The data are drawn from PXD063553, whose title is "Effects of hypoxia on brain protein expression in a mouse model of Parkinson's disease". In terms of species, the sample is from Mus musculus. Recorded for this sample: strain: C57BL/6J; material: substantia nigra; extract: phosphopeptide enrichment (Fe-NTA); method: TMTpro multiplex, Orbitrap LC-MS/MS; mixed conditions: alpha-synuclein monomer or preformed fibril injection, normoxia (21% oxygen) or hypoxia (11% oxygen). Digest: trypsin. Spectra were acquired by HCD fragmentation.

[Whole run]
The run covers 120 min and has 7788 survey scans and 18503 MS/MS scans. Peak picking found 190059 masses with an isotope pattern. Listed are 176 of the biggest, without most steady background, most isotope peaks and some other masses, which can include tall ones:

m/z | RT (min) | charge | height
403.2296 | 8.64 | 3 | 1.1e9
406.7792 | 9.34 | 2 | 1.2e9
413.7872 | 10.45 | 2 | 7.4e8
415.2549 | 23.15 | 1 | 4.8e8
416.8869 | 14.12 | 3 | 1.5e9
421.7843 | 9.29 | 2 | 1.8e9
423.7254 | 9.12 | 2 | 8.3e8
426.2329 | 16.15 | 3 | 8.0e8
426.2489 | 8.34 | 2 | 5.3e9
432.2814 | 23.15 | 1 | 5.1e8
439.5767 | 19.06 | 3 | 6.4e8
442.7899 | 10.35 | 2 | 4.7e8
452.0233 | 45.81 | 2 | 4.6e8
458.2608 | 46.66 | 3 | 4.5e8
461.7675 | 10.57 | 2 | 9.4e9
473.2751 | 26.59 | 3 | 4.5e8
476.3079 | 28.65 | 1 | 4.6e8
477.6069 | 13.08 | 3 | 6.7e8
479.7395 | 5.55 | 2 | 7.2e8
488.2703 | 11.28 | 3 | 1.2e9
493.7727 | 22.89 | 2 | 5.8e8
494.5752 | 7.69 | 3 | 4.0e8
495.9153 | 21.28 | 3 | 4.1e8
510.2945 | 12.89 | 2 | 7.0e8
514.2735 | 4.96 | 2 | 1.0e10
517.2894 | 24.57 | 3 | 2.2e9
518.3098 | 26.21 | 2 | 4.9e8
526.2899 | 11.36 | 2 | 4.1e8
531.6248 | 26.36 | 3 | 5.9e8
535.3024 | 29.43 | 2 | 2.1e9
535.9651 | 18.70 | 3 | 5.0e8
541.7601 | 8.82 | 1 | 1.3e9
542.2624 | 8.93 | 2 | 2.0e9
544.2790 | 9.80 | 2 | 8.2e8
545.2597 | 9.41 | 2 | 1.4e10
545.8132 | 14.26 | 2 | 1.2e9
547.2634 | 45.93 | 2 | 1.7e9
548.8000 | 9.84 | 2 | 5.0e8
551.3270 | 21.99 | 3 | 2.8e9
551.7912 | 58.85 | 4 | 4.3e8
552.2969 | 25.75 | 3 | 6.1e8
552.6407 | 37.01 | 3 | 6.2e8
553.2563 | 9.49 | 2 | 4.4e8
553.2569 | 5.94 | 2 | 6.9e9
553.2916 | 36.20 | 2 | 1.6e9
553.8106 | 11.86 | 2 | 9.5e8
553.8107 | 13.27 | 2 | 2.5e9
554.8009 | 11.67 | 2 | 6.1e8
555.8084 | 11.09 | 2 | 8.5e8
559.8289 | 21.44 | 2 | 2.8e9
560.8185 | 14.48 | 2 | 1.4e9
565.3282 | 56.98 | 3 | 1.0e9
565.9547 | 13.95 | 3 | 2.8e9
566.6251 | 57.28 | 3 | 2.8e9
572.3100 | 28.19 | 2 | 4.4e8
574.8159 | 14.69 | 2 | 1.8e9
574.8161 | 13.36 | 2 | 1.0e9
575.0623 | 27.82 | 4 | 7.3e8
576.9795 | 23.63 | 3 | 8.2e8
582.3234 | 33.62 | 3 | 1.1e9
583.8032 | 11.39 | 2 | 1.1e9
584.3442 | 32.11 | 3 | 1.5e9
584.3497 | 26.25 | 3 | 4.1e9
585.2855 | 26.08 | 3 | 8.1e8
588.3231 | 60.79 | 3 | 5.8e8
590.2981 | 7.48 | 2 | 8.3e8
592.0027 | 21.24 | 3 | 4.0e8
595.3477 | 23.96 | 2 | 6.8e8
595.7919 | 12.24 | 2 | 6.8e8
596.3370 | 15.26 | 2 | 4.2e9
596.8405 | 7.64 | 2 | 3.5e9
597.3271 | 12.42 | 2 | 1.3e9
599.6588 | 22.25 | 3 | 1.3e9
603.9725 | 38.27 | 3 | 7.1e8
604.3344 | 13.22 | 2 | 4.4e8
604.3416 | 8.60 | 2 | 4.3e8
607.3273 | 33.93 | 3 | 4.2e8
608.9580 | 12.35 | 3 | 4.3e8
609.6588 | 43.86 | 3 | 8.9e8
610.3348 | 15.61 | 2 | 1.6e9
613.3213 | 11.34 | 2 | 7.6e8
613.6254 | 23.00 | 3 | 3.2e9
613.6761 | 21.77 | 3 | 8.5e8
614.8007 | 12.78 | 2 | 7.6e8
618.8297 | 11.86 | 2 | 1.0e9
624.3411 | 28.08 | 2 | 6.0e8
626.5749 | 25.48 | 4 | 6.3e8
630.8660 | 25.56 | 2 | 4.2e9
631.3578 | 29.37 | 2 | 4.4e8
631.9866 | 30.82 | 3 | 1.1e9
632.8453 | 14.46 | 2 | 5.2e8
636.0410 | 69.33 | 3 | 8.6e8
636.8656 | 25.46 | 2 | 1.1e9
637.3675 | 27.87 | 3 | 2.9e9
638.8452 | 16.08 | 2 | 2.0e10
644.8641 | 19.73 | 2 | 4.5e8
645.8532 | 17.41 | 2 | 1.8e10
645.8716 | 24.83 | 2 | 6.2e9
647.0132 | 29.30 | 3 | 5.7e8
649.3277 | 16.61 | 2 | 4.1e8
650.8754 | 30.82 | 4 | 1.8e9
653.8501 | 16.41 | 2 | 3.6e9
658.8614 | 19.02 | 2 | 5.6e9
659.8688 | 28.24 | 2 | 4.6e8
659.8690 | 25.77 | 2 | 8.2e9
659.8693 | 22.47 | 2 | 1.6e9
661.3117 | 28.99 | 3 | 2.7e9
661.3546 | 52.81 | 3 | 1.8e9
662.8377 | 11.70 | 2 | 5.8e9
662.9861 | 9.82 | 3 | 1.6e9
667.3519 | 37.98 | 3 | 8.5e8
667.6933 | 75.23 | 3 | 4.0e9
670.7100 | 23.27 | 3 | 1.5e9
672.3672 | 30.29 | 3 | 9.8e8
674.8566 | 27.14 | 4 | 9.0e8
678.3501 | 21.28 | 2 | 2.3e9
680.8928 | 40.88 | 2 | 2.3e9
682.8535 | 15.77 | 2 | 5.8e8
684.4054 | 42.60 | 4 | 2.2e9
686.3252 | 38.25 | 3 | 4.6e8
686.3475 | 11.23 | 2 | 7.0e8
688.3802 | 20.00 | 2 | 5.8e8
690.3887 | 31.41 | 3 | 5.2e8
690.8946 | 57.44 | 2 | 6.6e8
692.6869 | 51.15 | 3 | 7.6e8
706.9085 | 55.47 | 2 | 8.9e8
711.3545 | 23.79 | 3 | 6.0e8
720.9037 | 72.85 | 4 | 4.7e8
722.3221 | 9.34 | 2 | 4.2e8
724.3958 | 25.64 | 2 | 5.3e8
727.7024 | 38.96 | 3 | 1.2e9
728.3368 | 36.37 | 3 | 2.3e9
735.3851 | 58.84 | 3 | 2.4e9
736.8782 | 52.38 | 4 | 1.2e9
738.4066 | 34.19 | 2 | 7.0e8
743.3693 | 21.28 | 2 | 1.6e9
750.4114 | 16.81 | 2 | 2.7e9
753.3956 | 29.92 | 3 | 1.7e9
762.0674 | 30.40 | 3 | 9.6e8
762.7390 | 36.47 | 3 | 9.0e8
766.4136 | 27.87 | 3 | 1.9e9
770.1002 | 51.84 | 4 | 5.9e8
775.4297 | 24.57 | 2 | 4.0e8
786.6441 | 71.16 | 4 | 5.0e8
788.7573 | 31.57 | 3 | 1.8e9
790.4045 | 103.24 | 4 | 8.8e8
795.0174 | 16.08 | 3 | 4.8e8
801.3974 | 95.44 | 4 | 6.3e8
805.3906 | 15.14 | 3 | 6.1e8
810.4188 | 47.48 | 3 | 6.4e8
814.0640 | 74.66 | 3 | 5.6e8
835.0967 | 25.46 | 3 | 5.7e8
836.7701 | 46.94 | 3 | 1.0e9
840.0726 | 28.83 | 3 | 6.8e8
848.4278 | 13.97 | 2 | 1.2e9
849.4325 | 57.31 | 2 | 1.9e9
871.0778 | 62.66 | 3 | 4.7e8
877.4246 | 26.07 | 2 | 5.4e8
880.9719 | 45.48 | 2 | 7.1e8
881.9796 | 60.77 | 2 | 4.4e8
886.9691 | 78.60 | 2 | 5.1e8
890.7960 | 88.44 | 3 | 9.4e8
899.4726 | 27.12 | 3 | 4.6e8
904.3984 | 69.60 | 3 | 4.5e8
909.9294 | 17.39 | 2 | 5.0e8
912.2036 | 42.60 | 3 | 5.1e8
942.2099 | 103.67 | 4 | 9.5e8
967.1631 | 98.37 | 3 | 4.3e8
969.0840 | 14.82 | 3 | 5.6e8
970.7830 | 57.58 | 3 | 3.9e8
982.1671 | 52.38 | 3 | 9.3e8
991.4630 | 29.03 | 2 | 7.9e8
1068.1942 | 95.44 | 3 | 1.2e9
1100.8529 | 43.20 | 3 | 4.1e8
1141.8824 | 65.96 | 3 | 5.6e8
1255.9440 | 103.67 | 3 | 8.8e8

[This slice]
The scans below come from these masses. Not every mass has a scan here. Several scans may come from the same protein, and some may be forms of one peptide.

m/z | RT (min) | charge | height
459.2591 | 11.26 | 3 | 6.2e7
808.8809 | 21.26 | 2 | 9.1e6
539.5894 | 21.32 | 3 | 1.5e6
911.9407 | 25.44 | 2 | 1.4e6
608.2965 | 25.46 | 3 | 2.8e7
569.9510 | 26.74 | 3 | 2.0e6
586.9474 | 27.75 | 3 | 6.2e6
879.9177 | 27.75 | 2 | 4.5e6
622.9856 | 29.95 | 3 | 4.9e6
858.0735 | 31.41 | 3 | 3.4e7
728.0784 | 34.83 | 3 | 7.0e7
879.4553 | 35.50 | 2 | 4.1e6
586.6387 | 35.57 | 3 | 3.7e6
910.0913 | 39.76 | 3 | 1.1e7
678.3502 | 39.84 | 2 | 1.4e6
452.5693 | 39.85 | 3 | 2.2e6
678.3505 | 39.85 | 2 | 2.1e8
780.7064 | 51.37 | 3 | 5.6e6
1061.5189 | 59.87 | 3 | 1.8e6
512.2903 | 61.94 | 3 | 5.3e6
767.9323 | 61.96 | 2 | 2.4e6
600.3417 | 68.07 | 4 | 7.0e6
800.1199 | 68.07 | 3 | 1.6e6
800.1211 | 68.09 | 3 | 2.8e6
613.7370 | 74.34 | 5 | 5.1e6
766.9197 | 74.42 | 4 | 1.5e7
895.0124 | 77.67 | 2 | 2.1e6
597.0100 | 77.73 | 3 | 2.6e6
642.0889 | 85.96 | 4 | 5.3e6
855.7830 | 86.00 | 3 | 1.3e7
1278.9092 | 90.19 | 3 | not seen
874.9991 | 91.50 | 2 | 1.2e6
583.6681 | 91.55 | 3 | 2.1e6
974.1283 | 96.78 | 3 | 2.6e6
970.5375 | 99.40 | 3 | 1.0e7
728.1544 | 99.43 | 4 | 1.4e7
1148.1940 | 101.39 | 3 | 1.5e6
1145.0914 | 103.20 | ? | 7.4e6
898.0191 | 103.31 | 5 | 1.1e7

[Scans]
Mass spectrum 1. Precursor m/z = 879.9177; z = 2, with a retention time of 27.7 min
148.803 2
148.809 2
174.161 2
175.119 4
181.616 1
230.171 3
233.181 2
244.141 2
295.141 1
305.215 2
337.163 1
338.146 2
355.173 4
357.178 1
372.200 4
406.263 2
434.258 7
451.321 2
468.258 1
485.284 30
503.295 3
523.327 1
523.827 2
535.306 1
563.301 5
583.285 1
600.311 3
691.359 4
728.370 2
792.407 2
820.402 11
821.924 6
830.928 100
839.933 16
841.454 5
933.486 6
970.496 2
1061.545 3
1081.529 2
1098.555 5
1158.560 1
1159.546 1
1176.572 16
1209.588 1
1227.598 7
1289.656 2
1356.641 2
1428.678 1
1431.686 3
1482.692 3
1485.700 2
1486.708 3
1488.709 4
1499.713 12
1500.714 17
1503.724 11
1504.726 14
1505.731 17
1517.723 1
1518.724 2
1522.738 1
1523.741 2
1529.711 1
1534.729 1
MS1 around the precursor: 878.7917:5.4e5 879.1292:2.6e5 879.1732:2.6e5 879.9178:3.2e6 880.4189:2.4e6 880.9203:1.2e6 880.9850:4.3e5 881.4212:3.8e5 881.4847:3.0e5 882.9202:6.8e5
Labelled peaks: y1 at 175.119, b1 at 434.258, b2 at 563.301, b3 at 691.359, b4 at 820.402, b5 at 933.486, b6 at 1061.545, b7 at 1176.572, b8 at 1289.656, y2-H3PO4 at 244.141, y3-H3PO4 at 372.200, y4-H3PO4 at 485.284, y5-H3PO4 at 600.311, y6-H3PO4 at 728.370, y7-H3PO4 at 841.454, y8-H3PO4 at 970.496, y9-H3PO4 at 1098.555, y10-H3PO4 at 1227.598, b7-H2O at 1158.560, b7-NH3 at 1159.546, a1 at 406.263, a2 at 535.306, a4 at 792.407, precursor-H3PO4²⁺ at 830.928, int. LQD at 357.178, cleaved tag at 305.215
Top hit: (tmtpro)-EEQELQDIQS(ph)R - 0.99

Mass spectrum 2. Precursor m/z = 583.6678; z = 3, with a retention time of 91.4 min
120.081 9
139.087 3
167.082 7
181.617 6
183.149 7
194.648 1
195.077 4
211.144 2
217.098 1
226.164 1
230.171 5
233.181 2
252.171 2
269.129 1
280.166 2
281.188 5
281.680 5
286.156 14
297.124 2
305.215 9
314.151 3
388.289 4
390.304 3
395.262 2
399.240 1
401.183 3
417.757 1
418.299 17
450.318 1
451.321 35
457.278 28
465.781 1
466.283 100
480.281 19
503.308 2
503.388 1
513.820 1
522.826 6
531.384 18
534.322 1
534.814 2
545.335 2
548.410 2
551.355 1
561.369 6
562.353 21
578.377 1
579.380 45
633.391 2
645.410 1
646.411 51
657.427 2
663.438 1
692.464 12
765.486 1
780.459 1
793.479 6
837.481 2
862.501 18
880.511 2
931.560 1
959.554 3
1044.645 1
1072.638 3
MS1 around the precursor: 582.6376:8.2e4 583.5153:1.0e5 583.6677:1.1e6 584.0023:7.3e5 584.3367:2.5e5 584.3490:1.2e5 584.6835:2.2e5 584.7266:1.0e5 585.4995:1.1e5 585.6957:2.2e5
Labelled peaks: y1 at 451.321, y1²⁺ at 226.164, y2 at 579.380, y3 at 692.464, y4²⁺ at 395.262, b1 at 418.299, b2 at 531.384, b3 at 646.411, b4 at 793.479, y2-H2O at 561.369, y2-NH3 at 562.353, y2-NH3²⁺ at 281.680, y6-H3PO4²⁺ at 503.308, b5-H3PO4 at 862.501, b6-H3PO4 at 959.554, b7-H3PO4 at 1072.638, a1 at 390.304, a2 at 503.388, a4 at 765.486, int. PI-CO at 183.149, int. PI at 211.144, Imm-F at 120.081, cleaved tag at 305.215
Top hit: (tmtpro)-LLDFS(ph)PIQK(tmtpro) - 0.99

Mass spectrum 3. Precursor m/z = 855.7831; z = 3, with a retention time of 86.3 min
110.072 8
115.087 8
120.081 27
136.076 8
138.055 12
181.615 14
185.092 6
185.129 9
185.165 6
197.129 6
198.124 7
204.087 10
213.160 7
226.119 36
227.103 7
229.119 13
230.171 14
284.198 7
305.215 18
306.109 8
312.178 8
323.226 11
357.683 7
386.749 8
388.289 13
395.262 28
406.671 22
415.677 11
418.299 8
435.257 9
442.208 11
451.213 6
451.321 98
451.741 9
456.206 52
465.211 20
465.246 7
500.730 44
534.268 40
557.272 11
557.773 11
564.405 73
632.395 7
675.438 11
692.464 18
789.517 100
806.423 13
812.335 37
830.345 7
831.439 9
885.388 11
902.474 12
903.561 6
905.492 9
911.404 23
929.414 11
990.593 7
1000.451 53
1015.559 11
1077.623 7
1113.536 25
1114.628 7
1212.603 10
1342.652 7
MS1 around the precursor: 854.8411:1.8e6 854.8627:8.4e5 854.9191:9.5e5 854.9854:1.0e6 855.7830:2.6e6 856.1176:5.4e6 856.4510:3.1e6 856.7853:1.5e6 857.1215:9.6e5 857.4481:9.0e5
Labelled peaks: y1 at 451.321, y2 at 564.405, y3 at 692.464, y4 at 789.517, y4²⁺ at 395.262, y5 at 903.561, y6 at 990.593, y7 at 1077.623, b1 at 465.246, b4 at 830.345, b5 at 929.414, b6 at 1000.451, b7 at 1113.536, b8 at 1212.603, y3-NH3 at 675.438, y4-NH3²⁺ at 386.749, b2-H3PO4 at 534.268, b4-H2O at 812.335, b5-H3PO4 at 831.439, b5-H2O at 911.404, b6-H3PO4 at 902.474, b7-H3PO4 at 1015.559, b8-H3PO4 at 1114.628, int. AL at 185.129, int. LV-CO at 185.165, int. PQ-CO at 198.124, int. LV at 213.160, int. PQ at 226.119, int. VE at 229.119, int. VAL at 284.198, Imm-F at 120.081, cleaved tag at 305.215
Top hit: (tmtpro)-C(cam)S(ph)PTVALVEFSSNPQLK(tmtpro) - 0.99

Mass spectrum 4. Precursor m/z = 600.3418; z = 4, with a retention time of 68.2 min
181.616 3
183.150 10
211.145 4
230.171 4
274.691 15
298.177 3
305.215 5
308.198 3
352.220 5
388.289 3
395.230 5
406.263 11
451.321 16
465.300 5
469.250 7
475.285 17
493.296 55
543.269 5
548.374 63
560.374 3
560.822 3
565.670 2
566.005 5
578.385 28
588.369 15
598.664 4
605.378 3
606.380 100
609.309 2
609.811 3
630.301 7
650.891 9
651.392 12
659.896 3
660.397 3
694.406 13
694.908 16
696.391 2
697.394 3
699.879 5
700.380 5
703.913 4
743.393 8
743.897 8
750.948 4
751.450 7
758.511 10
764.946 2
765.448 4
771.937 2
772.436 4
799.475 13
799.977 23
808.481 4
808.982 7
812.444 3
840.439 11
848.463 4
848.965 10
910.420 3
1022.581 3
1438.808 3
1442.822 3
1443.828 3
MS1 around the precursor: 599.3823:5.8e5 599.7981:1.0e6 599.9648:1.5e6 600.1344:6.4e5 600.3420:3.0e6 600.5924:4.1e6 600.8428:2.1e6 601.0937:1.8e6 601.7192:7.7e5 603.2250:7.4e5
Labelled peaks: y1 at 451.321, y2 at 548.374, y2²⁺ at 274.691, y4 at 758.511, y9²⁺ at 699.879, y10²⁺ at 743.393, y12²⁺ at 848.463, b1 at 406.263, b2 at 493.296, b3 at 606.380, y9-H3PO4²⁺ at 650.891, y10-H3PO4²⁺ at 694.406, y11-H3PO4²⁺ at 750.948, y12-H3PO4²⁺ at 799.475, b2-H2O at 475.285, b3-H2O at 588.369, b12-H3PO4²⁺ at 771.937, a2 at 465.300, a3 at 578.385, int. LP-CO at 183.150, int. LP at 211.145, int. SLP at 298.177, int. LPP at 308.198, int. SLPP at 395.230, cleaved tag at 305.215, y9-H3PO4²⁺ isotope at 651.392, y10-H3PO4²⁺ isotope at 694.908, y9²⁺ isotope at 700.380, y10²⁺ isotope at 743.897, y11-H3PO4²⁺ isotope at 751.450, b12-H3PO4²⁺ isotope at 772.436, y12-H3PO4²⁺ isotope at 799.977
Top hit: (tmtpro)-TSLPPISPGRYS(ph)PIPK(tmtpro) - 0.90; else (tmtpro)-TSLPPIS(ph)PGRYSPIPK(tmtpro) - 0.05
Too few site-determining ions to place the modification firmly.

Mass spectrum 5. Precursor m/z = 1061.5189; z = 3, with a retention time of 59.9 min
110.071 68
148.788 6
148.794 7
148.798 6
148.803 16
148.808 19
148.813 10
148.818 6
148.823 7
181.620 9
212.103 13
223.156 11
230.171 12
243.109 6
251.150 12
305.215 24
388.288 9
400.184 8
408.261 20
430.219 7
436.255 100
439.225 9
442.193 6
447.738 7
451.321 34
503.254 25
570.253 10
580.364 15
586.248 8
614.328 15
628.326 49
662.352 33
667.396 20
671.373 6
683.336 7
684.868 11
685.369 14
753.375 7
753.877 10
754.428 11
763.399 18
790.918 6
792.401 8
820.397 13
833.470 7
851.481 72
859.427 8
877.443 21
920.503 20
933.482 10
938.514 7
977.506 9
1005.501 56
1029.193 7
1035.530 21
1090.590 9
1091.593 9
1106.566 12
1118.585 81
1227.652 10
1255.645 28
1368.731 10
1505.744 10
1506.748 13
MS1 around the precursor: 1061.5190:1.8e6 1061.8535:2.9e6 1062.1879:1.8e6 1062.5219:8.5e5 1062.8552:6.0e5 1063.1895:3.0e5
Labelled peaks: y1 at 451.321, y2 at 580.364, y3 at 667.396, y4 at 754.428, y5 at 851.481, b1 at 436.255, b3 at 662.352, b4 at 763.399, b5 at 877.443, b6 at 1005.501, b7 at 1118.585, b8 at 1255.645, b8²⁺ at 628.326, b9 at 1368.731, b9²⁺ at 684.868, y5-H2O at 833.470, y6-H3PO4 at 920.503, y7-H3PO4 at 1035.530, y8-H3PO4 at 1106.566, y12-H3PO4 at 1505.744, y12-H3PO4²⁺ at 753.375, b5-H2O at 859.427, a1 at 408.261, a6 at 977.506, a7 at 1090.590, a8 at 1227.652, int. PN at 212.103, int. LH-CO at 223.156, int. NQ at 243.109, int. LH at 251.150, int. PSSQ at 400.184, int. PETN at 442.193, int. PETNQ at 570.253, int. PSSQAD at 586.248, int. PETNQL at 683.336, Imm-H at 110.071, cleaved tag at 305.215, b9²⁺ isotope at 685.369, y12-H3PO4²⁺ isotope at 753.877, a7 isotope at 1091.593, y12-H3PO4 isotope at 1506.748
Top hit: (tmtpro)-MPETNQLHLPNPSSQADS(ph)PSSEK(tmtpro) - 0.98

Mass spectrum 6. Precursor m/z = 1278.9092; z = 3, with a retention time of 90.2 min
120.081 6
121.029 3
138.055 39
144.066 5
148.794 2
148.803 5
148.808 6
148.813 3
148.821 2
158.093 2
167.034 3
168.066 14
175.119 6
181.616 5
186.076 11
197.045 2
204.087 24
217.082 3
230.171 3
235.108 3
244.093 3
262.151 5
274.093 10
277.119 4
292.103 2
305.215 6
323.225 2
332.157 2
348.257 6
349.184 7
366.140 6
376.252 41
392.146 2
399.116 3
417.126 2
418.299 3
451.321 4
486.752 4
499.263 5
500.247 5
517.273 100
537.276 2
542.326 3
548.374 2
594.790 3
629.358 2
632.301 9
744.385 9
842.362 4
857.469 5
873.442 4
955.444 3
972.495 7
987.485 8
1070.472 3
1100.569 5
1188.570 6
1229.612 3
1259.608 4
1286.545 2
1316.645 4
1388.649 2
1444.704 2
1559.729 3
Labelled peaks: y1 at 175.119, y2 at 262.151, y3 at 349.184, y5 at 517.273, y6 at 632.301, y8 at 873.442, y9 at 987.485, y10 at 1100.569, y11 at 1229.612, y12 at 1316.645, y13 at 1444.704, y14 at 1559.729, b1 at 376.252, b5 at 842.362, b6 at 955.444, b7 at 1070.472, b9 at 1286.545, y1-NH3 at 158.093, y3-NH3 at 332.157, y5-H2O at 499.263, y5-NH3 at 500.247, b3-H2O at 542.326, b4-H3PO4 at 629.358, b5-H3PO4 at 744.385, b6-H3PO4 at 857.469, b7-H3PO4 at 972.495, b9-H3PO4 at 1188.570, b10-H3PO4 at 1259.608, b11-H3PO4 at 1388.649, a1 at 348.257, int. DT at 217.082, int. DQ at 244.093, int. FE at 277.119, int. DFE at 392.146, int. EGDD at 417.126, Imm-F at 120.081, cleaved tag at 305.215
Top hit: (tmtpro)-APSS(ph)DLDTDAEGDDFELLDQSELNQLDPASSR - 0.50; else (tmtpro)-APS(ph)SDLDTDAEGDDFELLDQSELNQLDPASSR - 0.50
Too few site-determining ions to place the modification firmly.

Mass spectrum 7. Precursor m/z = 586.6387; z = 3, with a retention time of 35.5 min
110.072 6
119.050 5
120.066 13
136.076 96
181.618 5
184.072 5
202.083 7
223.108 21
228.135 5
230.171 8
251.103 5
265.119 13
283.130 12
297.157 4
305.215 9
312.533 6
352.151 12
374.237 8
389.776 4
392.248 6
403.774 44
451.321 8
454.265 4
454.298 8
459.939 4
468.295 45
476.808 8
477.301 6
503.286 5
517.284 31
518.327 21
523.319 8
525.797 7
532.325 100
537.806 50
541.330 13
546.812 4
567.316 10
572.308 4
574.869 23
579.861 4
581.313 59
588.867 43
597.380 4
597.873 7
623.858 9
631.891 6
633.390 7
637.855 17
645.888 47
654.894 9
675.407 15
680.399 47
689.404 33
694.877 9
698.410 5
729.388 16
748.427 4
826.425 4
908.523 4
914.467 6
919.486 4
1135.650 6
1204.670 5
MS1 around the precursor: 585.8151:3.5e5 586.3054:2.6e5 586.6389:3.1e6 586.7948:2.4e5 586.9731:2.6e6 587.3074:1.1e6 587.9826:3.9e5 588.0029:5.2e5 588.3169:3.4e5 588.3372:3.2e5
Labelled peaks: y1 at 120.066, y2 at 283.130, b3²⁺ at 517.284, b4²⁺ at 581.313, b5²⁺ at 637.855, b6²⁺ at 694.877, y2-H2O at 265.119, y3-H2O at 352.151, b2-H3PO4²⁺ at 403.774, b3-H3PO4²⁺ at 468.295, b4-H3PO4²⁺ at 532.325, b4-H2O²⁺ at 572.308, b5-H3PO4²⁺ at 588.867, b6-H3PO4²⁺ at 645.888, b7-H3PO4²⁺ at 689.404, b7-H2O²⁺ at 729.388, int. NS-H2O at 184.072, int. NS at 202.083, int. SY-CO at 223.108, int. LN at 228.135, int. SY at 251.103, Imm-Y at 136.076, cleaved tag at 305.215
Top hit: (tmtpro)-S(ph)K(tmtpro)EQLNSYT - 0.99

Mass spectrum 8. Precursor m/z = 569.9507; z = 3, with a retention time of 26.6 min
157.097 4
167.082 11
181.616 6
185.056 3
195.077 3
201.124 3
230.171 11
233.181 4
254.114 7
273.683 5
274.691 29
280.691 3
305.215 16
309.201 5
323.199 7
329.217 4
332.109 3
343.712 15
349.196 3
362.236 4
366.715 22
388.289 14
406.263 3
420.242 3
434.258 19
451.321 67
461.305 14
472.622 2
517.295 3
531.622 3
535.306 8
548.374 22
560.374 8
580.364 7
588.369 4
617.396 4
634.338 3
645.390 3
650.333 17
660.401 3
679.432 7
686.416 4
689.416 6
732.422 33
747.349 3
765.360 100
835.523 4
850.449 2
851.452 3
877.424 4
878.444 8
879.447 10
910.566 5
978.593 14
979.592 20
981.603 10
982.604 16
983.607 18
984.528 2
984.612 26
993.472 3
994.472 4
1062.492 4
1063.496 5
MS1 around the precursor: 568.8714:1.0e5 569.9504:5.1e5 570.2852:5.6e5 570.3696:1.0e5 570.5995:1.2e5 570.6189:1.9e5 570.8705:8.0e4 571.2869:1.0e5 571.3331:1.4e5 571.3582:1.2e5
Labelled peaks: y1 at 451.321, y2 at 548.374, y2²⁺ at 274.691, b1 at 434.258, b2 at 535.306, b3 at 650.333, b4 at 765.360, b5 at 878.444, b6 at 993.472, y3-H3PO4 at 617.396, y3-H3PO4²⁺ at 309.201, y4-H3PO4 at 732.422, y4-H3PO4²⁺ at 366.715, b2-H2O at 517.295, b4-H2O at 747.349, b7-H3PO4 at 1062.492, a1 at 406.263, a5 at 850.449, int. TDD at 332.109, cleaved tag at 305.215, b6 isotope at 994.472
Top hit: (tmtpro)-ETDDIDS(ph)PK(tmtpro) - 0.99

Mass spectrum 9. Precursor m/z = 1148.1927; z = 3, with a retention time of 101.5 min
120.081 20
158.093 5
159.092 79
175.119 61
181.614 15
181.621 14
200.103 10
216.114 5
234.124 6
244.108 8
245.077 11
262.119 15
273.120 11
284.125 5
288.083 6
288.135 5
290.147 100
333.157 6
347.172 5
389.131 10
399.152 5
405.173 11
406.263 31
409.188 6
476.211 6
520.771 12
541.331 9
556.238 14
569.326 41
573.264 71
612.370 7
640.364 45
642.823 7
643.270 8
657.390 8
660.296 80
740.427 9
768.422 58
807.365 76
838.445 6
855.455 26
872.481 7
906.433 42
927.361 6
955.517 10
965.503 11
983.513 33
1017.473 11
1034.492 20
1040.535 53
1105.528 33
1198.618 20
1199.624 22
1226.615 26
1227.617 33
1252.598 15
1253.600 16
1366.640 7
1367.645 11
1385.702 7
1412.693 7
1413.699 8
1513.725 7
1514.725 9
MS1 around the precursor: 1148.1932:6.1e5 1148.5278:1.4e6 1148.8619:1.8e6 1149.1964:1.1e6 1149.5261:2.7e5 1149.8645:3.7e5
Labelled peaks: y1 at 175.119, y2 at 290.147, y3 at 405.173, y4 at 476.211, y5 at 573.264, y6 at 660.296, y7 at 807.365, y8 at 906.433, y9 at 1034.492, y10 at 1105.528, y11 at 1252.598, y12 at 1366.640, b1 at 406.263, b2 at 569.326, b3 at 640.364, b4 at 768.422, b5 at 855.455, b6 at 983.513, b7 at 1040.535, b8 at 1226.615, b9 at 1412.693, y1-NH3 at 158.093, y2-NH3 at 273.120, y5-NH3 at 556.238, y6-NH3 at 643.270, y9-NH3 at 1017.473, b6-H2O at 965.503, a2 at 541.331, a3 at 612.370, a4 at 740.427, a6 at 955.517, a8 at 1198.618, int. AQ at 200.103, int. GW-CO at 216.114, int. FN-CO at 234.124, int. GW at 244.108, int. DE at 245.077, int. FN at 262.119, int. PAD at 284.125, int. GDD at 288.083, int. WT at 288.135, int. NFA at 333.157, int. FAQ at 347.172, int. TGDD at 389.131, int. PADD at 399.152, int. FNF at 409.188, Imm-F at 120.081, Imm-W at 159.092, a8 isotope at 1199.624, b8 isotope at 1227.617, y11 isotope at 1253.600, y12 isotope at 1367.645, b9 isotope at 1413.699
Top hit: (tmtpro)-TYAQSQGWWTGDDEFNFAQVFSPADDR - 0.99

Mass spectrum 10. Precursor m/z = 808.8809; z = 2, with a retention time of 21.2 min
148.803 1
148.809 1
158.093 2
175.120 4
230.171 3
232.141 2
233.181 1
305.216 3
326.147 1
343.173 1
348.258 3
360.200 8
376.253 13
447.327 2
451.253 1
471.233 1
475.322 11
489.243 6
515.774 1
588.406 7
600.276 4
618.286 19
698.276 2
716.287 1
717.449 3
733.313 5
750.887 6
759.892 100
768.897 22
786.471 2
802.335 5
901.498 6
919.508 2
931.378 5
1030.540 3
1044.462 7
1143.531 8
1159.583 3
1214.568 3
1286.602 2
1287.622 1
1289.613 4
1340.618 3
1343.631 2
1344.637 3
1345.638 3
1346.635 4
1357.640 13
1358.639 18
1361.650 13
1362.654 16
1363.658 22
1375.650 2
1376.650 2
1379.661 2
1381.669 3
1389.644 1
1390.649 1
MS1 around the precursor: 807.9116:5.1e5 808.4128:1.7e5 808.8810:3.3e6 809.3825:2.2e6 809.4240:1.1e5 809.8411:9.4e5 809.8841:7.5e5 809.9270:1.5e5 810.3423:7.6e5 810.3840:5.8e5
Labelled peaks: y1 at 175.120, y2 at 232.141, y3 at 360.200, y4 at 489.243, y5 at 618.286, y6 at 733.313, b1 at 376.253, b2 at 475.322, b3 at 588.406, b4 at 717.449, y1-NH3 at 158.093, y3-NH3 at 343.173, y4-H2O at 471.233, y5-H2O at 600.276, y6-NH3 at 716.287, y7-H3PO4 at 802.335, y8-H3PO4 at 931.378, y9-H3PO4 at 1044.462, y10-H3PO4 at 1143.531, b5-H3PO4 at 786.471, b6-H3PO4 at 901.498, b7-H3PO4 at 1030.540, b8-H3PO4 at 1159.583, a1 at 348.258, a2 at 447.327, precursor-H3PO4²⁺ at 759.892, cleaved tag at 305.216
Top hit: (tmtpro)-AVIES(ph)DEEQGR - 0.99

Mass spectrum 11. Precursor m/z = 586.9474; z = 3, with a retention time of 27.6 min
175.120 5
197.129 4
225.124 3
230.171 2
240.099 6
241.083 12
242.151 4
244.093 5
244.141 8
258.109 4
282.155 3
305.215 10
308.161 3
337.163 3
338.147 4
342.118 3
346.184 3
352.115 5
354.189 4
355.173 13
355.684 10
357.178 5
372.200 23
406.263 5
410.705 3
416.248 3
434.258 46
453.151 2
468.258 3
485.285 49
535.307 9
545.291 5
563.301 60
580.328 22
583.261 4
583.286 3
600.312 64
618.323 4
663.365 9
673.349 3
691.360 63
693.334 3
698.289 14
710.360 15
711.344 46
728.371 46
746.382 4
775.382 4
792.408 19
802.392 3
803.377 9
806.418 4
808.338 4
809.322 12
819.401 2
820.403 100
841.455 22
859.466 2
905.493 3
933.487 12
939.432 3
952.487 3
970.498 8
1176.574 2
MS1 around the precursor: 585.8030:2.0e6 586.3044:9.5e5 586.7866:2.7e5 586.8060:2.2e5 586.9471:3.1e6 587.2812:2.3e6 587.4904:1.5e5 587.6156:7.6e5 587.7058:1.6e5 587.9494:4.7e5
The same neutral mass as scan 1, in a different charge state and at about the same time. Shared peaks include scan 1's b1, b2, b3, b4, b5, b7 and y1.
Labelled peaks: y1 at 175.120, y2 at 342.118, y4 at 583.261, y5 at 698.289, y7 at 939.432, b1 at 434.258, b2 at 563.301, b3 at 691.360, b4 at 820.403, b5 at 933.487, b7 at 1176.574, y2-H3PO4 at 244.141, y3-H3PO4 at 372.200, y3-NH3 at 453.151, y4-H3PO4 at 485.285, y5-H3PO4 at 600.312, y6-H3PO4 at 728.371, y6-H2O at 808.338, y6-NH3 at 809.322, y7-H3PO4 at 841.455, y8-H3PO4 at 970.498, b2-H2O at 545.291, b3-H2O at 673.349, b4-H2O at 802.392, b4-NH3 at 803.377, a1 at 406.263, a2 at 535.307, a3 at 663.365, a4 at 792.408, a5 at 905.493, int. EQ-H2O at 240.099, int. LQ at 242.151, int. QD at 244.093, int. EQ at 258.109, int. LQD at 357.178, cleaved tag at 305.215
Top hit: (tmtpro)-EEQELQDIQS(ph)R - 0.99

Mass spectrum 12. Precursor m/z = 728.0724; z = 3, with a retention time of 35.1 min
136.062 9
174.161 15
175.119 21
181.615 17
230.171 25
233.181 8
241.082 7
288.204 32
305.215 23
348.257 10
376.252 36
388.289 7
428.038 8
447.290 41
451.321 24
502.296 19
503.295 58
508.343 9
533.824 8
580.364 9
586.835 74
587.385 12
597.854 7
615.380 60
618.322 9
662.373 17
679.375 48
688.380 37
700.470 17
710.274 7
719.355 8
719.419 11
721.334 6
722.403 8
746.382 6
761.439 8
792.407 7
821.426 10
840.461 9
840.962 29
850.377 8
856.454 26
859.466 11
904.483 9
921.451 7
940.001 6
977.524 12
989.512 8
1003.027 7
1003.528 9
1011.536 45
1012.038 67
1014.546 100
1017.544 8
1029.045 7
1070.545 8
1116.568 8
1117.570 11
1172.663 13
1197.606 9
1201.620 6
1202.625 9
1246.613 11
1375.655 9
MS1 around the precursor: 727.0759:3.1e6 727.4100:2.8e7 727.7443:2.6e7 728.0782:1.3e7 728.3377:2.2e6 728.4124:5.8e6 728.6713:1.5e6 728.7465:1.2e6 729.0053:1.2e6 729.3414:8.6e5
Labelled peaks: y1 at 175.119, y4 at 503.295, y5 at 618.322, y6 at 746.382, y7 at 859.466, y9 at 1116.568, b1 at 376.252, b4²⁺ at 533.824, b5²⁺ at 597.854, b6²⁺ at 662.373, b9²⁺ at 840.461, a1 at 348.257, precursor-NH3³⁺ at 722.403, cleaved tag at 305.215
Top hit: (tmtpro)-AK(tmtpro)EEQELQDIQSR - 0.99

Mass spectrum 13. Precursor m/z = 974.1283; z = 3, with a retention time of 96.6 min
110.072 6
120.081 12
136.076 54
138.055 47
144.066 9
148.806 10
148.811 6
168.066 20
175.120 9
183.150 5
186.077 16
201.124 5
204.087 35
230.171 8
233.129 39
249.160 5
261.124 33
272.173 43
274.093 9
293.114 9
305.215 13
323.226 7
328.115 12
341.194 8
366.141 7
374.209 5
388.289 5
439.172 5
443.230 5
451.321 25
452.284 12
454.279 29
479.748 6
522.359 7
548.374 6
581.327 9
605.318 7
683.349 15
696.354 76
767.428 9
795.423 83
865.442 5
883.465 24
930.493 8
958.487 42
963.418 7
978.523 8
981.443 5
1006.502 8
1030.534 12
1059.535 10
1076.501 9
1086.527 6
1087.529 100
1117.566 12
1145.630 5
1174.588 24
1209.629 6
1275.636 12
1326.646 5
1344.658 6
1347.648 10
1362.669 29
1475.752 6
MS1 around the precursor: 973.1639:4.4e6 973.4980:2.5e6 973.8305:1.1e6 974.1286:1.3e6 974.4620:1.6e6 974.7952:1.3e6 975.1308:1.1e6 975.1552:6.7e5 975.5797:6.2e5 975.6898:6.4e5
Labelled peaks: y1 at 175.120, y2 at 272.173, y3 at 439.172, y8 at 981.443, b1 at 452.284, b2 at 581.327, b3 at 696.354, b4 at 795.423, b5 at 958.487, b6 at 1087.529, b8 at 1347.648, y3-H3PO4 at 341.194, y4-H3PO4 at 454.279, y6-H3PO4 at 683.349, y8-H3PO4 at 883.465, y9-H3PO4 at 1030.534, y10-H3PO4 at 1117.566, y11-H3PO4 at 1174.588, y12-H3PO4 at 1275.636, y13-H3PO4 at 1362.669, y14-H3PO4 at 1475.752, a4 at 767.428, a5 at 930.493, a6 at 1059.535, int. IS at 201.124, int. PY-CO at 233.129, int. PY at 261.124, int. YE at 293.114, int. PYI at 374.209, Imm-F at 120.081, Imm-Y at 136.076, cleaved tag at 305.215
Top hit: (tmtpro)-FEDVYEPYISTGSFSINDLS(ph)PR - 0.99

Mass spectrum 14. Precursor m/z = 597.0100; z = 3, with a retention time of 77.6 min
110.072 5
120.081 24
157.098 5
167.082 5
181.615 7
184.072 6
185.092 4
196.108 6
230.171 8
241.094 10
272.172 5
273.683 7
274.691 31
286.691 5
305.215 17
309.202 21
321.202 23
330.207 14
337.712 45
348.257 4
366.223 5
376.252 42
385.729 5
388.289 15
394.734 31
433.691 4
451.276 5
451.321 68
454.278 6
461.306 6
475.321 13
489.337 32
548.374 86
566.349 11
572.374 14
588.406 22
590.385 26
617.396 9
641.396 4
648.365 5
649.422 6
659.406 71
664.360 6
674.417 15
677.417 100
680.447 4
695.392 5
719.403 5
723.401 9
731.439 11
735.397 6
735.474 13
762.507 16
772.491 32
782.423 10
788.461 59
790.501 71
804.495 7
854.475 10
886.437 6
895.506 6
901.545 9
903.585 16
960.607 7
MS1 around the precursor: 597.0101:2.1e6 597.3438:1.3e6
Labelled peaks: y1 at 451.321, y2 at 548.374, y2²⁺ at 274.691, y6 at 886.437, b1 at 376.252, b2 at 489.337, b3 at 590.385, b4 at 677.417, b5 at 790.501, b6 at 903.585, b7 at 960.607, y3-H3PO4 at 617.396, y3-H3PO4²⁺ at 309.202, y4-H3PO4 at 674.417, y4-H3PO4²⁺ at 337.712, y5-H3PO4 at 731.439, y5-H3PO4²⁺ at 366.223, y6-H3PO4 at 788.461, y6-H3PO4²⁺ at 394.734, y7-H3PO4 at 901.545, y7-H3PO4²⁺ at 451.276, b3-H2O at 572.374, b4-H2O at 659.406, b5-H2O at 772.491, a1 at 348.257, a4 at 649.422, a5 at 762.507, cleaved tag at 305.215
Top hit: (tmtpro)-AITSLLGGGS(ph)PK(tmtpro) - 0.99
Probable second peptide in the scan: (tmtpro)-AVLFC(cam)LSEDK(tmtpro) [z=3] - b2 at 475.321, y2 at 566.349, b3 at 588.406, y3 at 695.392, b4 at 735.474, y4 at 782.423, b5 at 895.506

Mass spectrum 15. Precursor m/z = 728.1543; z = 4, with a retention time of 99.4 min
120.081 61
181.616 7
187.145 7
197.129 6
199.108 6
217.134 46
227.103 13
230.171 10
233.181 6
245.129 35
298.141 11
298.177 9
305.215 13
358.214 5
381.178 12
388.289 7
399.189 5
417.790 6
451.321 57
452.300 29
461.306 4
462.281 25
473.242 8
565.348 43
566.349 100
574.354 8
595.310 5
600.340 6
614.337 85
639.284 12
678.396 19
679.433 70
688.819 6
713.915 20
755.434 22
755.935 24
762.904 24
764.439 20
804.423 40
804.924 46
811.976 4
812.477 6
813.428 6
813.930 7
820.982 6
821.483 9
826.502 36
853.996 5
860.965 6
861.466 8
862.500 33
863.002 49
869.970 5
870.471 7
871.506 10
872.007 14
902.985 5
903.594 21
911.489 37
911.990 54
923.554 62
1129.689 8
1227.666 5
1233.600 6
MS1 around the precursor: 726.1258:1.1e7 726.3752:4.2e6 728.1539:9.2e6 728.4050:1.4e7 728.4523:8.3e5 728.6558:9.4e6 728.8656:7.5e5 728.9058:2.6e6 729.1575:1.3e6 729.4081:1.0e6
Labelled peaks: y1 at 451.321, y2 at 566.349, y3 at 679.433, y4 at 826.502, y5 at 923.554, y5²⁺ at 462.281, b2²⁺ at 417.790, b5 at 1227.666, b5²⁺ at 614.337, b8²⁺ at 762.904, b9²⁺ at 813.428, b10²⁺ at 869.970, b3-H3PO4 at 903.594, b3-H3PO4²⁺ at 452.300, b5-H3PO4 at 1129.689, b5-H3PO4²⁺ at 565.348, b7-H3PO4²⁺ at 678.396, b8-H3PO4²⁺ at 713.915, b9-H3PO4²⁺ at 764.439, b9-H2O²⁺ at 804.423, b10-H3PO4²⁺ at 820.982, b10-H2O²⁺ at 860.965, b11-H3PO4²⁺ at 871.506, b11-H2O²⁺ at 911.489, int. PE-CO at 199.108, int. FP-CO at 217.134, int. PE at 227.103, int. FP at 245.129, int. PEA at 298.141, int. PFL at 358.214, int. PEAT at 399.189, int. PFLD at 473.242, Imm-F at 120.081, cleaved tag at 305.215, b9-H2O²⁺ isotope at 804.924, b9²⁺ isotope at 813.930, b10-H3PO4²⁺ isotope at 821.483, b10-H2O²⁺ isotope at 861.466, b10²⁺ isotope at 870.471, b11-H3PO4²⁺ isotope at 872.007, b11-H2O²⁺ isotope at 911.990
Top hit: (tmtpro)-PK(tmtpro)S(ph)PEPEATLTFPFLDK(tmtpro) - 0.99

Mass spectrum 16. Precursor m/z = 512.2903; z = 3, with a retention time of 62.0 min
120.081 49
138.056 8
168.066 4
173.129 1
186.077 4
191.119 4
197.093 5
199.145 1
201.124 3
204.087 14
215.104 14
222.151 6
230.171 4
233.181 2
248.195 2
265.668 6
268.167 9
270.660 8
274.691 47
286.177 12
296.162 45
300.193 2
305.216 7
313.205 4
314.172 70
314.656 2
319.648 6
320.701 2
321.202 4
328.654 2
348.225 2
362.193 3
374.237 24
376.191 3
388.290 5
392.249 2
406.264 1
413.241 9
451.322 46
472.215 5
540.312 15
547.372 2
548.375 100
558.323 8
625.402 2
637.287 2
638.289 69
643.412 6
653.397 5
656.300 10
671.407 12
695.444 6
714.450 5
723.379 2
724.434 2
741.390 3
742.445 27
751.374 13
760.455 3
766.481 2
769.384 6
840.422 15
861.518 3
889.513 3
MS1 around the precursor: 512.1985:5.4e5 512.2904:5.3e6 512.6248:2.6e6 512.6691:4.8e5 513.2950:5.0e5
Labelled peaks: y1 at 451.322, y2 at 548.375, y2²⁺ at 274.691, y3 at 695.444, y3²⁺ at 348.225, y4 at 766.481, b1 at 472.215, b3 at 656.300, b4 at 769.384, b5 at 840.422, b3-H3PO4 at 558.323, b3-H2O at 638.289, b4-H3PO4 at 671.407, b4-H2O at 751.374, b5-H3PO4 at 742.445, b6-H3PO4 at 889.513, a4 at 741.390, int. SL-CO at 173.129, int. SL at 201.124, Imm-F at 120.081, cleaved tag at 305.216
Top hit: (tmtpro)-S(ph)PSLAFPK(tmtpro) - 0.99

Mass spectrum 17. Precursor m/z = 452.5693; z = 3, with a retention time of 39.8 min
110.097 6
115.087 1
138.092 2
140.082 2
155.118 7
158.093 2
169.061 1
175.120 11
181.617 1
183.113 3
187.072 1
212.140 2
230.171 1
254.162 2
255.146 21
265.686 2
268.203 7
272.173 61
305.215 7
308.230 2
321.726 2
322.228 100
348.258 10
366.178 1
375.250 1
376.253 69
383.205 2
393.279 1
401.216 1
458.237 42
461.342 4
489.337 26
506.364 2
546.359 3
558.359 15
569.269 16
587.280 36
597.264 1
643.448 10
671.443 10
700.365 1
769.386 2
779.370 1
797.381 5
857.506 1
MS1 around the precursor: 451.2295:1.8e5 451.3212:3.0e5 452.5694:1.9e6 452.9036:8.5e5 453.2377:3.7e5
Labelled peaks: y1 at 175.120, y2 at 272.173, y3 at 401.216, y4 at 458.237, y5 at 587.280, y6 at 700.365, b1 at 376.253, b2 at 489.337, y1-NH3 at 158.093, y2-H2O at 254.162, y2-NH3 at 255.146, y3-H2O at 383.205, y5-H2O at 569.269, y7-H3PO4 at 769.386, b3-H3PO4 at 558.359, b4-H3PO4 at 671.443, b6-H3PO4 at 857.506, a1 at 348.258, a2 at 461.342, int. EG-H2O at 169.061, int. EG at 187.072, cleaved tag at 305.215
Top hit: (tmtpro)-AIS(ph)LEGEPR - 0.99

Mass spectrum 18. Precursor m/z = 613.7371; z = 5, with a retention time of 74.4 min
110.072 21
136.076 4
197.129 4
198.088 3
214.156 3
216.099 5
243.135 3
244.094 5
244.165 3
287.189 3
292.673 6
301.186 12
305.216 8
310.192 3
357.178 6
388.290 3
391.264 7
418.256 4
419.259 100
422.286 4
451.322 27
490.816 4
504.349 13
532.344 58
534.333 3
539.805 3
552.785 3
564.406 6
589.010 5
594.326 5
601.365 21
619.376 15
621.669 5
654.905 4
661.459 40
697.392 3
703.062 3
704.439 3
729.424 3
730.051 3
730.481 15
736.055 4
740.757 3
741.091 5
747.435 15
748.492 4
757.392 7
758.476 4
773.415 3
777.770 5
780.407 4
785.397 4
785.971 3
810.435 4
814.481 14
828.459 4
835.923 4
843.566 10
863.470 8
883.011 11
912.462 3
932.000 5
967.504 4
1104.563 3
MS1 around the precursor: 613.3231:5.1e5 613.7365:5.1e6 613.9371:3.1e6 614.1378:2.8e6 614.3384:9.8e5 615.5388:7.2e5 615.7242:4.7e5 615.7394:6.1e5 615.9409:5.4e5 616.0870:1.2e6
Labelled peaks: y1 at 451.322, y2 at 564.406, y3 at 661.459, y4 at 828.459, y6²⁺ at 539.805, y12²⁺ at 863.470, y13²⁺ at 932.000, y13³⁺ at 621.669, y17³⁺ at 773.415, b1 at 419.259, b2 at 532.344, b3 at 619.376, b4 at 747.435, b11²⁺ at 780.407, y4-H3PO4 at 730.481, y5-H3PO4 at 843.566, y5-H3PO4²⁺ at 422.286, y6-H3PO4²⁺ at 490.816, y7-H3PO4²⁺ at 534.333, y9-H3PO4²⁺ at 654.905, y10-H3PO4²⁺ at 704.439, y11-H3PO4²⁺ at 785.971, y12-H3PO4²⁺ at 814.481, y13-H3PO4²⁺ at 883.011, b3-H2O at 601.365, b4-H2O at 729.424, a1 at 391.264, a2 at 504.349, int. SQ-H2O at 198.088, int. SQ at 216.099, int. IE at 243.135, int. EN at 244.094, int. IEN at 357.178, Imm-H at 110.072, Imm-Y at 136.076, cleaved tag at 305.216
Top hit: (tmtpro)-NLSQIENVHGYVLQSHIS(ph)PLK(tmtpro) - 0.99

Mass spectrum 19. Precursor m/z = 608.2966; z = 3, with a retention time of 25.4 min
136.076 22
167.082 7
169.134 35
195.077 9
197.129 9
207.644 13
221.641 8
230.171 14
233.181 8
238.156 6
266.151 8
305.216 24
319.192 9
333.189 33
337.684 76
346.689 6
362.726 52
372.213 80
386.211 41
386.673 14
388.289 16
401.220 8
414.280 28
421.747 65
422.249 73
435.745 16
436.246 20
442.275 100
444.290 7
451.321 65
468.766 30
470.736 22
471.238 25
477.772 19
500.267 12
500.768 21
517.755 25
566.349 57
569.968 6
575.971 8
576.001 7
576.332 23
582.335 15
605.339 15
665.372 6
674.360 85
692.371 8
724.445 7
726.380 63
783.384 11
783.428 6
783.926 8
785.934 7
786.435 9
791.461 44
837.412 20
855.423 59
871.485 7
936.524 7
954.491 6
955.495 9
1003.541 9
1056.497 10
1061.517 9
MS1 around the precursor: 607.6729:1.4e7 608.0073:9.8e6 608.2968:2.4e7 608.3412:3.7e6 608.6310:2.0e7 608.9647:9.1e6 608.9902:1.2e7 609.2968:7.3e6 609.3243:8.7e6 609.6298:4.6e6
Labelled peaks: y1 at 451.321, y2 at 566.349, y3 at 726.380, y4 at 855.423, y5 at 954.491, b1 at 442.275, b1²⁺ at 221.641, b2 at 605.339, b3²⁺ at 386.673, y4-H2O at 837.412, b3-H3PO4 at 674.360, b3-H3PO4²⁺ at 337.684, b4-H3PO4²⁺ at 386.211, b5-H3PO4²⁺ at 435.745, b6-H3PO4²⁺ at 500.267, a1 at 414.280, int. PV-CO at 169.134, int. PV at 197.129, Imm-Y at 136.076, cleaved tag at 305.216
Top hit: (tmtpro)-HYS(ph)PVEC(cam)DK(tmtpro) - 0.99

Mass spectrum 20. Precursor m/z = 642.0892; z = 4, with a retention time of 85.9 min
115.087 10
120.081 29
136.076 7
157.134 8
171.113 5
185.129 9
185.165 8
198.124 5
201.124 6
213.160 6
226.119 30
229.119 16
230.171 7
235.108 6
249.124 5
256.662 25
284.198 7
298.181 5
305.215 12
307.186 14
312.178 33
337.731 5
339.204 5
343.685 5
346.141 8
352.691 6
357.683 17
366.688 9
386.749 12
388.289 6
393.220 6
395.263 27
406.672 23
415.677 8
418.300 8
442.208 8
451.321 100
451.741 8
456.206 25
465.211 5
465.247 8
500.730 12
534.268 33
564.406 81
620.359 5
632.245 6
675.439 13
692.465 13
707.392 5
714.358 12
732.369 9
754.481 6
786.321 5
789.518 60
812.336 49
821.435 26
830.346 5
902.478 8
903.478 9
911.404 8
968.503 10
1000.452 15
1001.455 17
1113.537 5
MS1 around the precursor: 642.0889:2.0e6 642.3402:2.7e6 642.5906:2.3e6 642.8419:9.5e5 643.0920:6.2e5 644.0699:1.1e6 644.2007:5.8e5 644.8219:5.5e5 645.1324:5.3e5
The same neutral mass as scan 3, in a different charge state and at about the same time. The peaks in common include that scan's b4, b6, b7, y1, y2, y3, y4 and y4²⁺.
Labelled peaks: y1 at 451.321, y2 at 564.406, y3 at 692.465, y4 at 789.518, y4²⁺ at 395.263, b1 at 465.247, b2 at 632.245, b4 at 830.346, b6 at 1000.452, b7 at 1113.537, y3-NH3 at 675.439, y4-NH3²⁺ at 386.749, b2-H3PO4 at 534.268, b4-H3PO4 at 732.369, b4-H2O at 812.336, b5-H2O at 911.404, b6-H3PO4 at 902.478, int. AL-CO at 157.134, int. VA at 171.113, int. AL at 185.129, int. LV-CO at 185.165, int. PQ-CO at 198.124, int. TV at 201.124, int. LV at 213.160, int. PQ at 226.119, int. VE at 229.119, int. FS at 235.108, int. VAL at 284.198, int. PQL at 339.204, Imm-F at 120.081, cleaved tag at 305.215, b6-H3PO4 isotope at 903.478, b6 isotope at 1001.455
Top hit: (tmtpro)-C(cam)S(ph)PTVALVEFSSNPQLK(tmtpro) - 0.99

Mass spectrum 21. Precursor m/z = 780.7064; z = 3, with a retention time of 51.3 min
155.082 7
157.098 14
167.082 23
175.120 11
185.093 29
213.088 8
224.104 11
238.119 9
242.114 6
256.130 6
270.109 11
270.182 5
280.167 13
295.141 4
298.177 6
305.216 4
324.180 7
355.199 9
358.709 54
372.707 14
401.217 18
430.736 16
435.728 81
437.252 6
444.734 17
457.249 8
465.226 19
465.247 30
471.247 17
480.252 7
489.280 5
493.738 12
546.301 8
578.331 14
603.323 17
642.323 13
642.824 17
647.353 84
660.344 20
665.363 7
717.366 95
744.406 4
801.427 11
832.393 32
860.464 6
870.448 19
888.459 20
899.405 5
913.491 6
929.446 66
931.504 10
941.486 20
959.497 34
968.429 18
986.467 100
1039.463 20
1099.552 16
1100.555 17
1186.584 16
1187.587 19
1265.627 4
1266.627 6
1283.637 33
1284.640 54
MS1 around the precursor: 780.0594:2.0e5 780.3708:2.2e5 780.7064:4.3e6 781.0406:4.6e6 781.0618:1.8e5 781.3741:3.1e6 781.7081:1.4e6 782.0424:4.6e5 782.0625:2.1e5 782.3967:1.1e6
Labelled peaks: y1 at 175.120, y5 at 489.280, y6 at 546.301, y7 at 603.323, y8 at 660.344, y9 at 717.366, y10 at 832.393, y11 at 929.446, y11²⁺ at 465.226, y12 at 986.467, y12²⁺ at 493.738, y13 at 1099.552, y14 at 1186.584, y15 at 1283.637, y15²⁺ at 642.323, b1 at 465.247, b2 at 578.331, b5 at 899.405, y15-H2O at 1265.627, b3-H3PO4 at 647.353, b4-H3PO4 at 744.406, b5-H3PO4 at 801.427, b6-H3PO4 at 888.459, b6-H2O at 968.429, b7-H3PO4 at 959.497, b7-H2O at 1039.463, a1 at 437.252, int. PG at 155.082, int. PS-CO at 157.098, int. PS-H2O at 167.082, int. PS at 185.093, int. PD at 213.088, int. PGS-H2O at 224.104, int. SAP-H2O at 238.119, int. PGS at 242.114, int. SAP at 256.130, int. GPD at 270.109, int. PSL-H2O at 280.167, int. PSL at 298.177, int. PSLG at 355.199, cleaved tag at 305.216, y15²⁺ isotope at 642.824, y13 isotope at 1100.555, y14 isotope at 1187.587, y15-H2O isotope at 1266.627
Top hit: (tmtpro)-C(cam)LS(ph)PGSAPSLGPDGGGGGSGLR - 0.99

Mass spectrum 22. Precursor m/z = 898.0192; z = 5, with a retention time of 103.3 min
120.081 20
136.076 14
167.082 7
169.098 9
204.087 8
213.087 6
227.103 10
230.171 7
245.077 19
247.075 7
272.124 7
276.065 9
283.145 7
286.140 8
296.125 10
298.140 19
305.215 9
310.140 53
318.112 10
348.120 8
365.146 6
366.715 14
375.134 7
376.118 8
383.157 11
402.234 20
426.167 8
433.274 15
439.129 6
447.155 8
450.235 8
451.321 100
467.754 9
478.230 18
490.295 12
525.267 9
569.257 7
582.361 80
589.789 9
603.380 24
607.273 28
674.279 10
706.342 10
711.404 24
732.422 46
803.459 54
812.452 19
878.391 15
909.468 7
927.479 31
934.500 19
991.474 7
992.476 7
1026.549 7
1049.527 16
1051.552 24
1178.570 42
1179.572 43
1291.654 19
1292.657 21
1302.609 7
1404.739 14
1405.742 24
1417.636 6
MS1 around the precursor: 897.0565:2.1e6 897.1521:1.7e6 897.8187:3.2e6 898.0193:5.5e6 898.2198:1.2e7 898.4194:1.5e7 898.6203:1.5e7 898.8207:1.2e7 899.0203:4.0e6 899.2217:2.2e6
Labelled peaks: y1 at 451.321, y2 at 582.361, y3 at 711.404, y4 at 812.452, y5 at 927.479, y6 at 1026.549, b1 at 433.274, b2 at 490.295, b3 at 603.380, b4 at 732.422, b5 at 803.459, b6 at 934.500, b7 at 1049.527, b8 at 1178.570, b9 at 1291.654, b10 at 1404.739, y5-H2O at 909.468, int. PA at 169.098, int. PD at 213.087, int. PE at 227.103, int. DE at 245.077, int. MD at 247.075, int. VGD at 272.124, int. DC(cam) at 276.065, int. EVG at 286.140, int. PAE at 298.140, int. PPD at 310.140, int. AMD at 318.112, int. DC(cam)V at 375.134, int. MDE at 376.118, int. FYD at 426.167, int. YDC(cam) at 439.129, int. EAMD at 447.155, int. PPDPA at 478.230, int. PAEVGD at 569.257, int. PPDPAE at 607.273, Imm-F at 120.081, Imm-Y at 136.076, cleaved tag at 305.215, b8 isotope at 1179.572, b9 isotope at 1292.657, b10 isotope at 1405.742
Top hit: (tmtpro)-QGLEAMDEILSS(ph)PEPPDPAEVGDLFYDC(cam)VDTEMK(tmtpro) - 0.75; else (tmtpro)-QGLEAMDEILS(ph)SPEPPDPAEVGDLFYDC(cam)VDTEMK(tmtpro) - 0.10
Too few site-determining ions to place the modification firmly.

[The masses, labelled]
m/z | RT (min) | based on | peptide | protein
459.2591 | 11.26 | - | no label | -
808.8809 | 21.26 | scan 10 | (tmtpro)-AVIES(ph)DEEQGR | Scrn1
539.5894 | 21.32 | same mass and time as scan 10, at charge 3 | (tmtpro)-AVIES(ph)DEEQGR | Scrn1
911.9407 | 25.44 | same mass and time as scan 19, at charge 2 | (tmtpro)-HYS(ph)PVEC(cam)DK(tmtpro) | Dlg2
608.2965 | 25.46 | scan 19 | (tmtpro)-HYS(ph)PVEC(cam)DK(tmtpro) | Dlg2
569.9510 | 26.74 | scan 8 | (tmtpro)-ETDDIDS(ph)PK(tmtpro) | Limch1
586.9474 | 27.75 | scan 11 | (tmtpro)-EEQELQDIQS(ph)R | Gpm6b
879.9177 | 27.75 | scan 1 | (tmtpro)-EEQELQDIQS(ph)R | Gpm6b
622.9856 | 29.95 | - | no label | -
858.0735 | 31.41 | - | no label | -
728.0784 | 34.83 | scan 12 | (tmtpro)-AK(tmtpro)EEQELQDIQSR | Gpm6b
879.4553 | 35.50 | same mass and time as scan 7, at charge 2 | (tmtpro)-S(ph)K(tmtpro)EQLNSYT | Gpm6b
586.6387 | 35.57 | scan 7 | (tmtpro)-S(ph)K(tmtpro)EQLNSYT | Gpm6b
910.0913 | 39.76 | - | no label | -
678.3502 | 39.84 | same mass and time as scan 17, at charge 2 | (tmtpro)-AIS(ph)LEGEPR | Dlg2
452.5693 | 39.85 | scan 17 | (tmtpro)-AIS(ph)LEGEPR | Dlg2
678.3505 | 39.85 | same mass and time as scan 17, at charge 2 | (tmtpro)-AIS(ph)LEGEPR | Dlg2
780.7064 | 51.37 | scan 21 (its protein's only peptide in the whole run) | (tmtpro)-C(cam)LS(ph)PGSAPSLGPDGGGGGSGLR | Sox10 (rests on one peptide)
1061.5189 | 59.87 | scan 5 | (tmtpro)-MPETNQLHLPNPSSQADS(ph)PSSEK(tmtpro) | Limch1
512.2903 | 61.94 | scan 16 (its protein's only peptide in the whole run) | (tmtpro)-S(ph)PSLAFPK(tmtpro) | Nicn1 (rests on one peptide)
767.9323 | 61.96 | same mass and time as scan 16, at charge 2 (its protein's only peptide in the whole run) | (tmtpro)-S(ph)PSLAFPK(tmtpro) | Nicn1 (rests on one peptide)
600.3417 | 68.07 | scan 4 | (tmtpro)-TSLPPISPGRYS(ph)PIPK(tmtpro) (site uncertain) | Dlg2
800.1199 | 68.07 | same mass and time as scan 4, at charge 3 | (tmtpro)-TSLPPISPGRYS(ph)PIPK(tmtpro) (site uncertain) | Dlg2
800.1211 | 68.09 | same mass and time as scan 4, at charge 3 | (tmtpro)-TSLPPISPGRYS(ph)PIPK(tmtpro) (site uncertain) | Dlg2
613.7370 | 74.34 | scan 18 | (tmtpro)-NLSQIENVHGYVLQSHIS(ph)PLK(tmtpro) | Dlg2
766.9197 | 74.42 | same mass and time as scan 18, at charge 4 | (tmtpro)-NLSQIENVHGYVLQSHIS(ph)PLK(tmtpro) | Dlg2
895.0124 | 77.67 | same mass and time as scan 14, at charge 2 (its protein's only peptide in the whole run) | (tmtpro)-AITSLLGGGS(ph)PK(tmtpro) | Nipbl (rests on one peptide)
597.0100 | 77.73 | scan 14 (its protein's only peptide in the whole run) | (tmtpro)-AITSLLGGGS(ph)PK(tmtpro) | Nipbl (rests on one peptide)
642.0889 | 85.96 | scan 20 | (tmtpro)-C(cam)S(ph)PTVALVEFSSNPQLK(tmtpro) | Limch1
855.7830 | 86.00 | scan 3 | (tmtpro)-C(cam)S(ph)PTVALVEFSSNPQLK(tmtpro) | Limch1
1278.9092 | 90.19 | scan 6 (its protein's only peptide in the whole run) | (tmtpro)-APSS(ph)DLDTDAEGDDFELLDQSELNQLDPASSR (site uncertain) | Retreg3 (rests on one peptide)
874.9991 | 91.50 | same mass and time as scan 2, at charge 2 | (tmtpro)-LLDFS(ph)PIQK(tmtpro) | Rpgr
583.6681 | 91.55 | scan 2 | (tmtpro)-LLDFS(ph)PIQK(tmtpro) | Rpgr
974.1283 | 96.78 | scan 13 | (tmtpro)-FEDVYEPYISTGSFSINDLS(ph)PR | Rpgr
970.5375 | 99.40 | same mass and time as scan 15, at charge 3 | (tmtpro)-PK(tmtpro)S(ph)PEPEATLTFPFLDK(tmtpro) | Limch1
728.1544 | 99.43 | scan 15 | (tmtpro)-PK(tmtpro)S(ph)PEPEATLTFPFLDK(tmtpro) | Limch1
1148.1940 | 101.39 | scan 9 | (tmtpro)-TYAQSQGWWTGDDEFNFAQVFSPADDR | Scrn1
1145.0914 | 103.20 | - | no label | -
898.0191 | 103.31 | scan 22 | (tmtpro)-QGLEAMDEILSS(ph)PEPPDPAEVGDLFYDC(cam)VDTEMK(tmtpro) (site uncertain) | Scrn1

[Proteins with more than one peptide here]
- Scans 1, 7, 11 and 12: 3 peptides of Neuronal membrane glycoprotein M6-b (Gpm6b, P35803). These scans cover residues 307-328 of its 328 residues.
- Scans 2 and 13: 2 peptides of X-linked retinitis pigmentosa GTPase regulator (Rpgr, Q9R0X5). These scans cover residues 377-398 and 514-522 of its 1001 residues.
- Scans 3, 5, 8, 15 and 20: 4 peptides of LIM and calponin homology domains-containing protein 1 (Limch1, Q3UH68). These scans cover residues 163-171, 671-687 and 717-756 of its 1057 residues.
- Scans 4, 17, 18 and 19: 4 peptides of Disks large homolog 2 (Dlg2, Q91XM9). These scans cover residues 48-68, 317-332, 363-371 and 412-420 of its 852 residues.
- Scans 9, 10 and 22: 3 peptides of Secernin-1 (Scrn1, Q9CZC8). These scans cover residues 206-232, 356-366 and 378-411 of its 414 residues.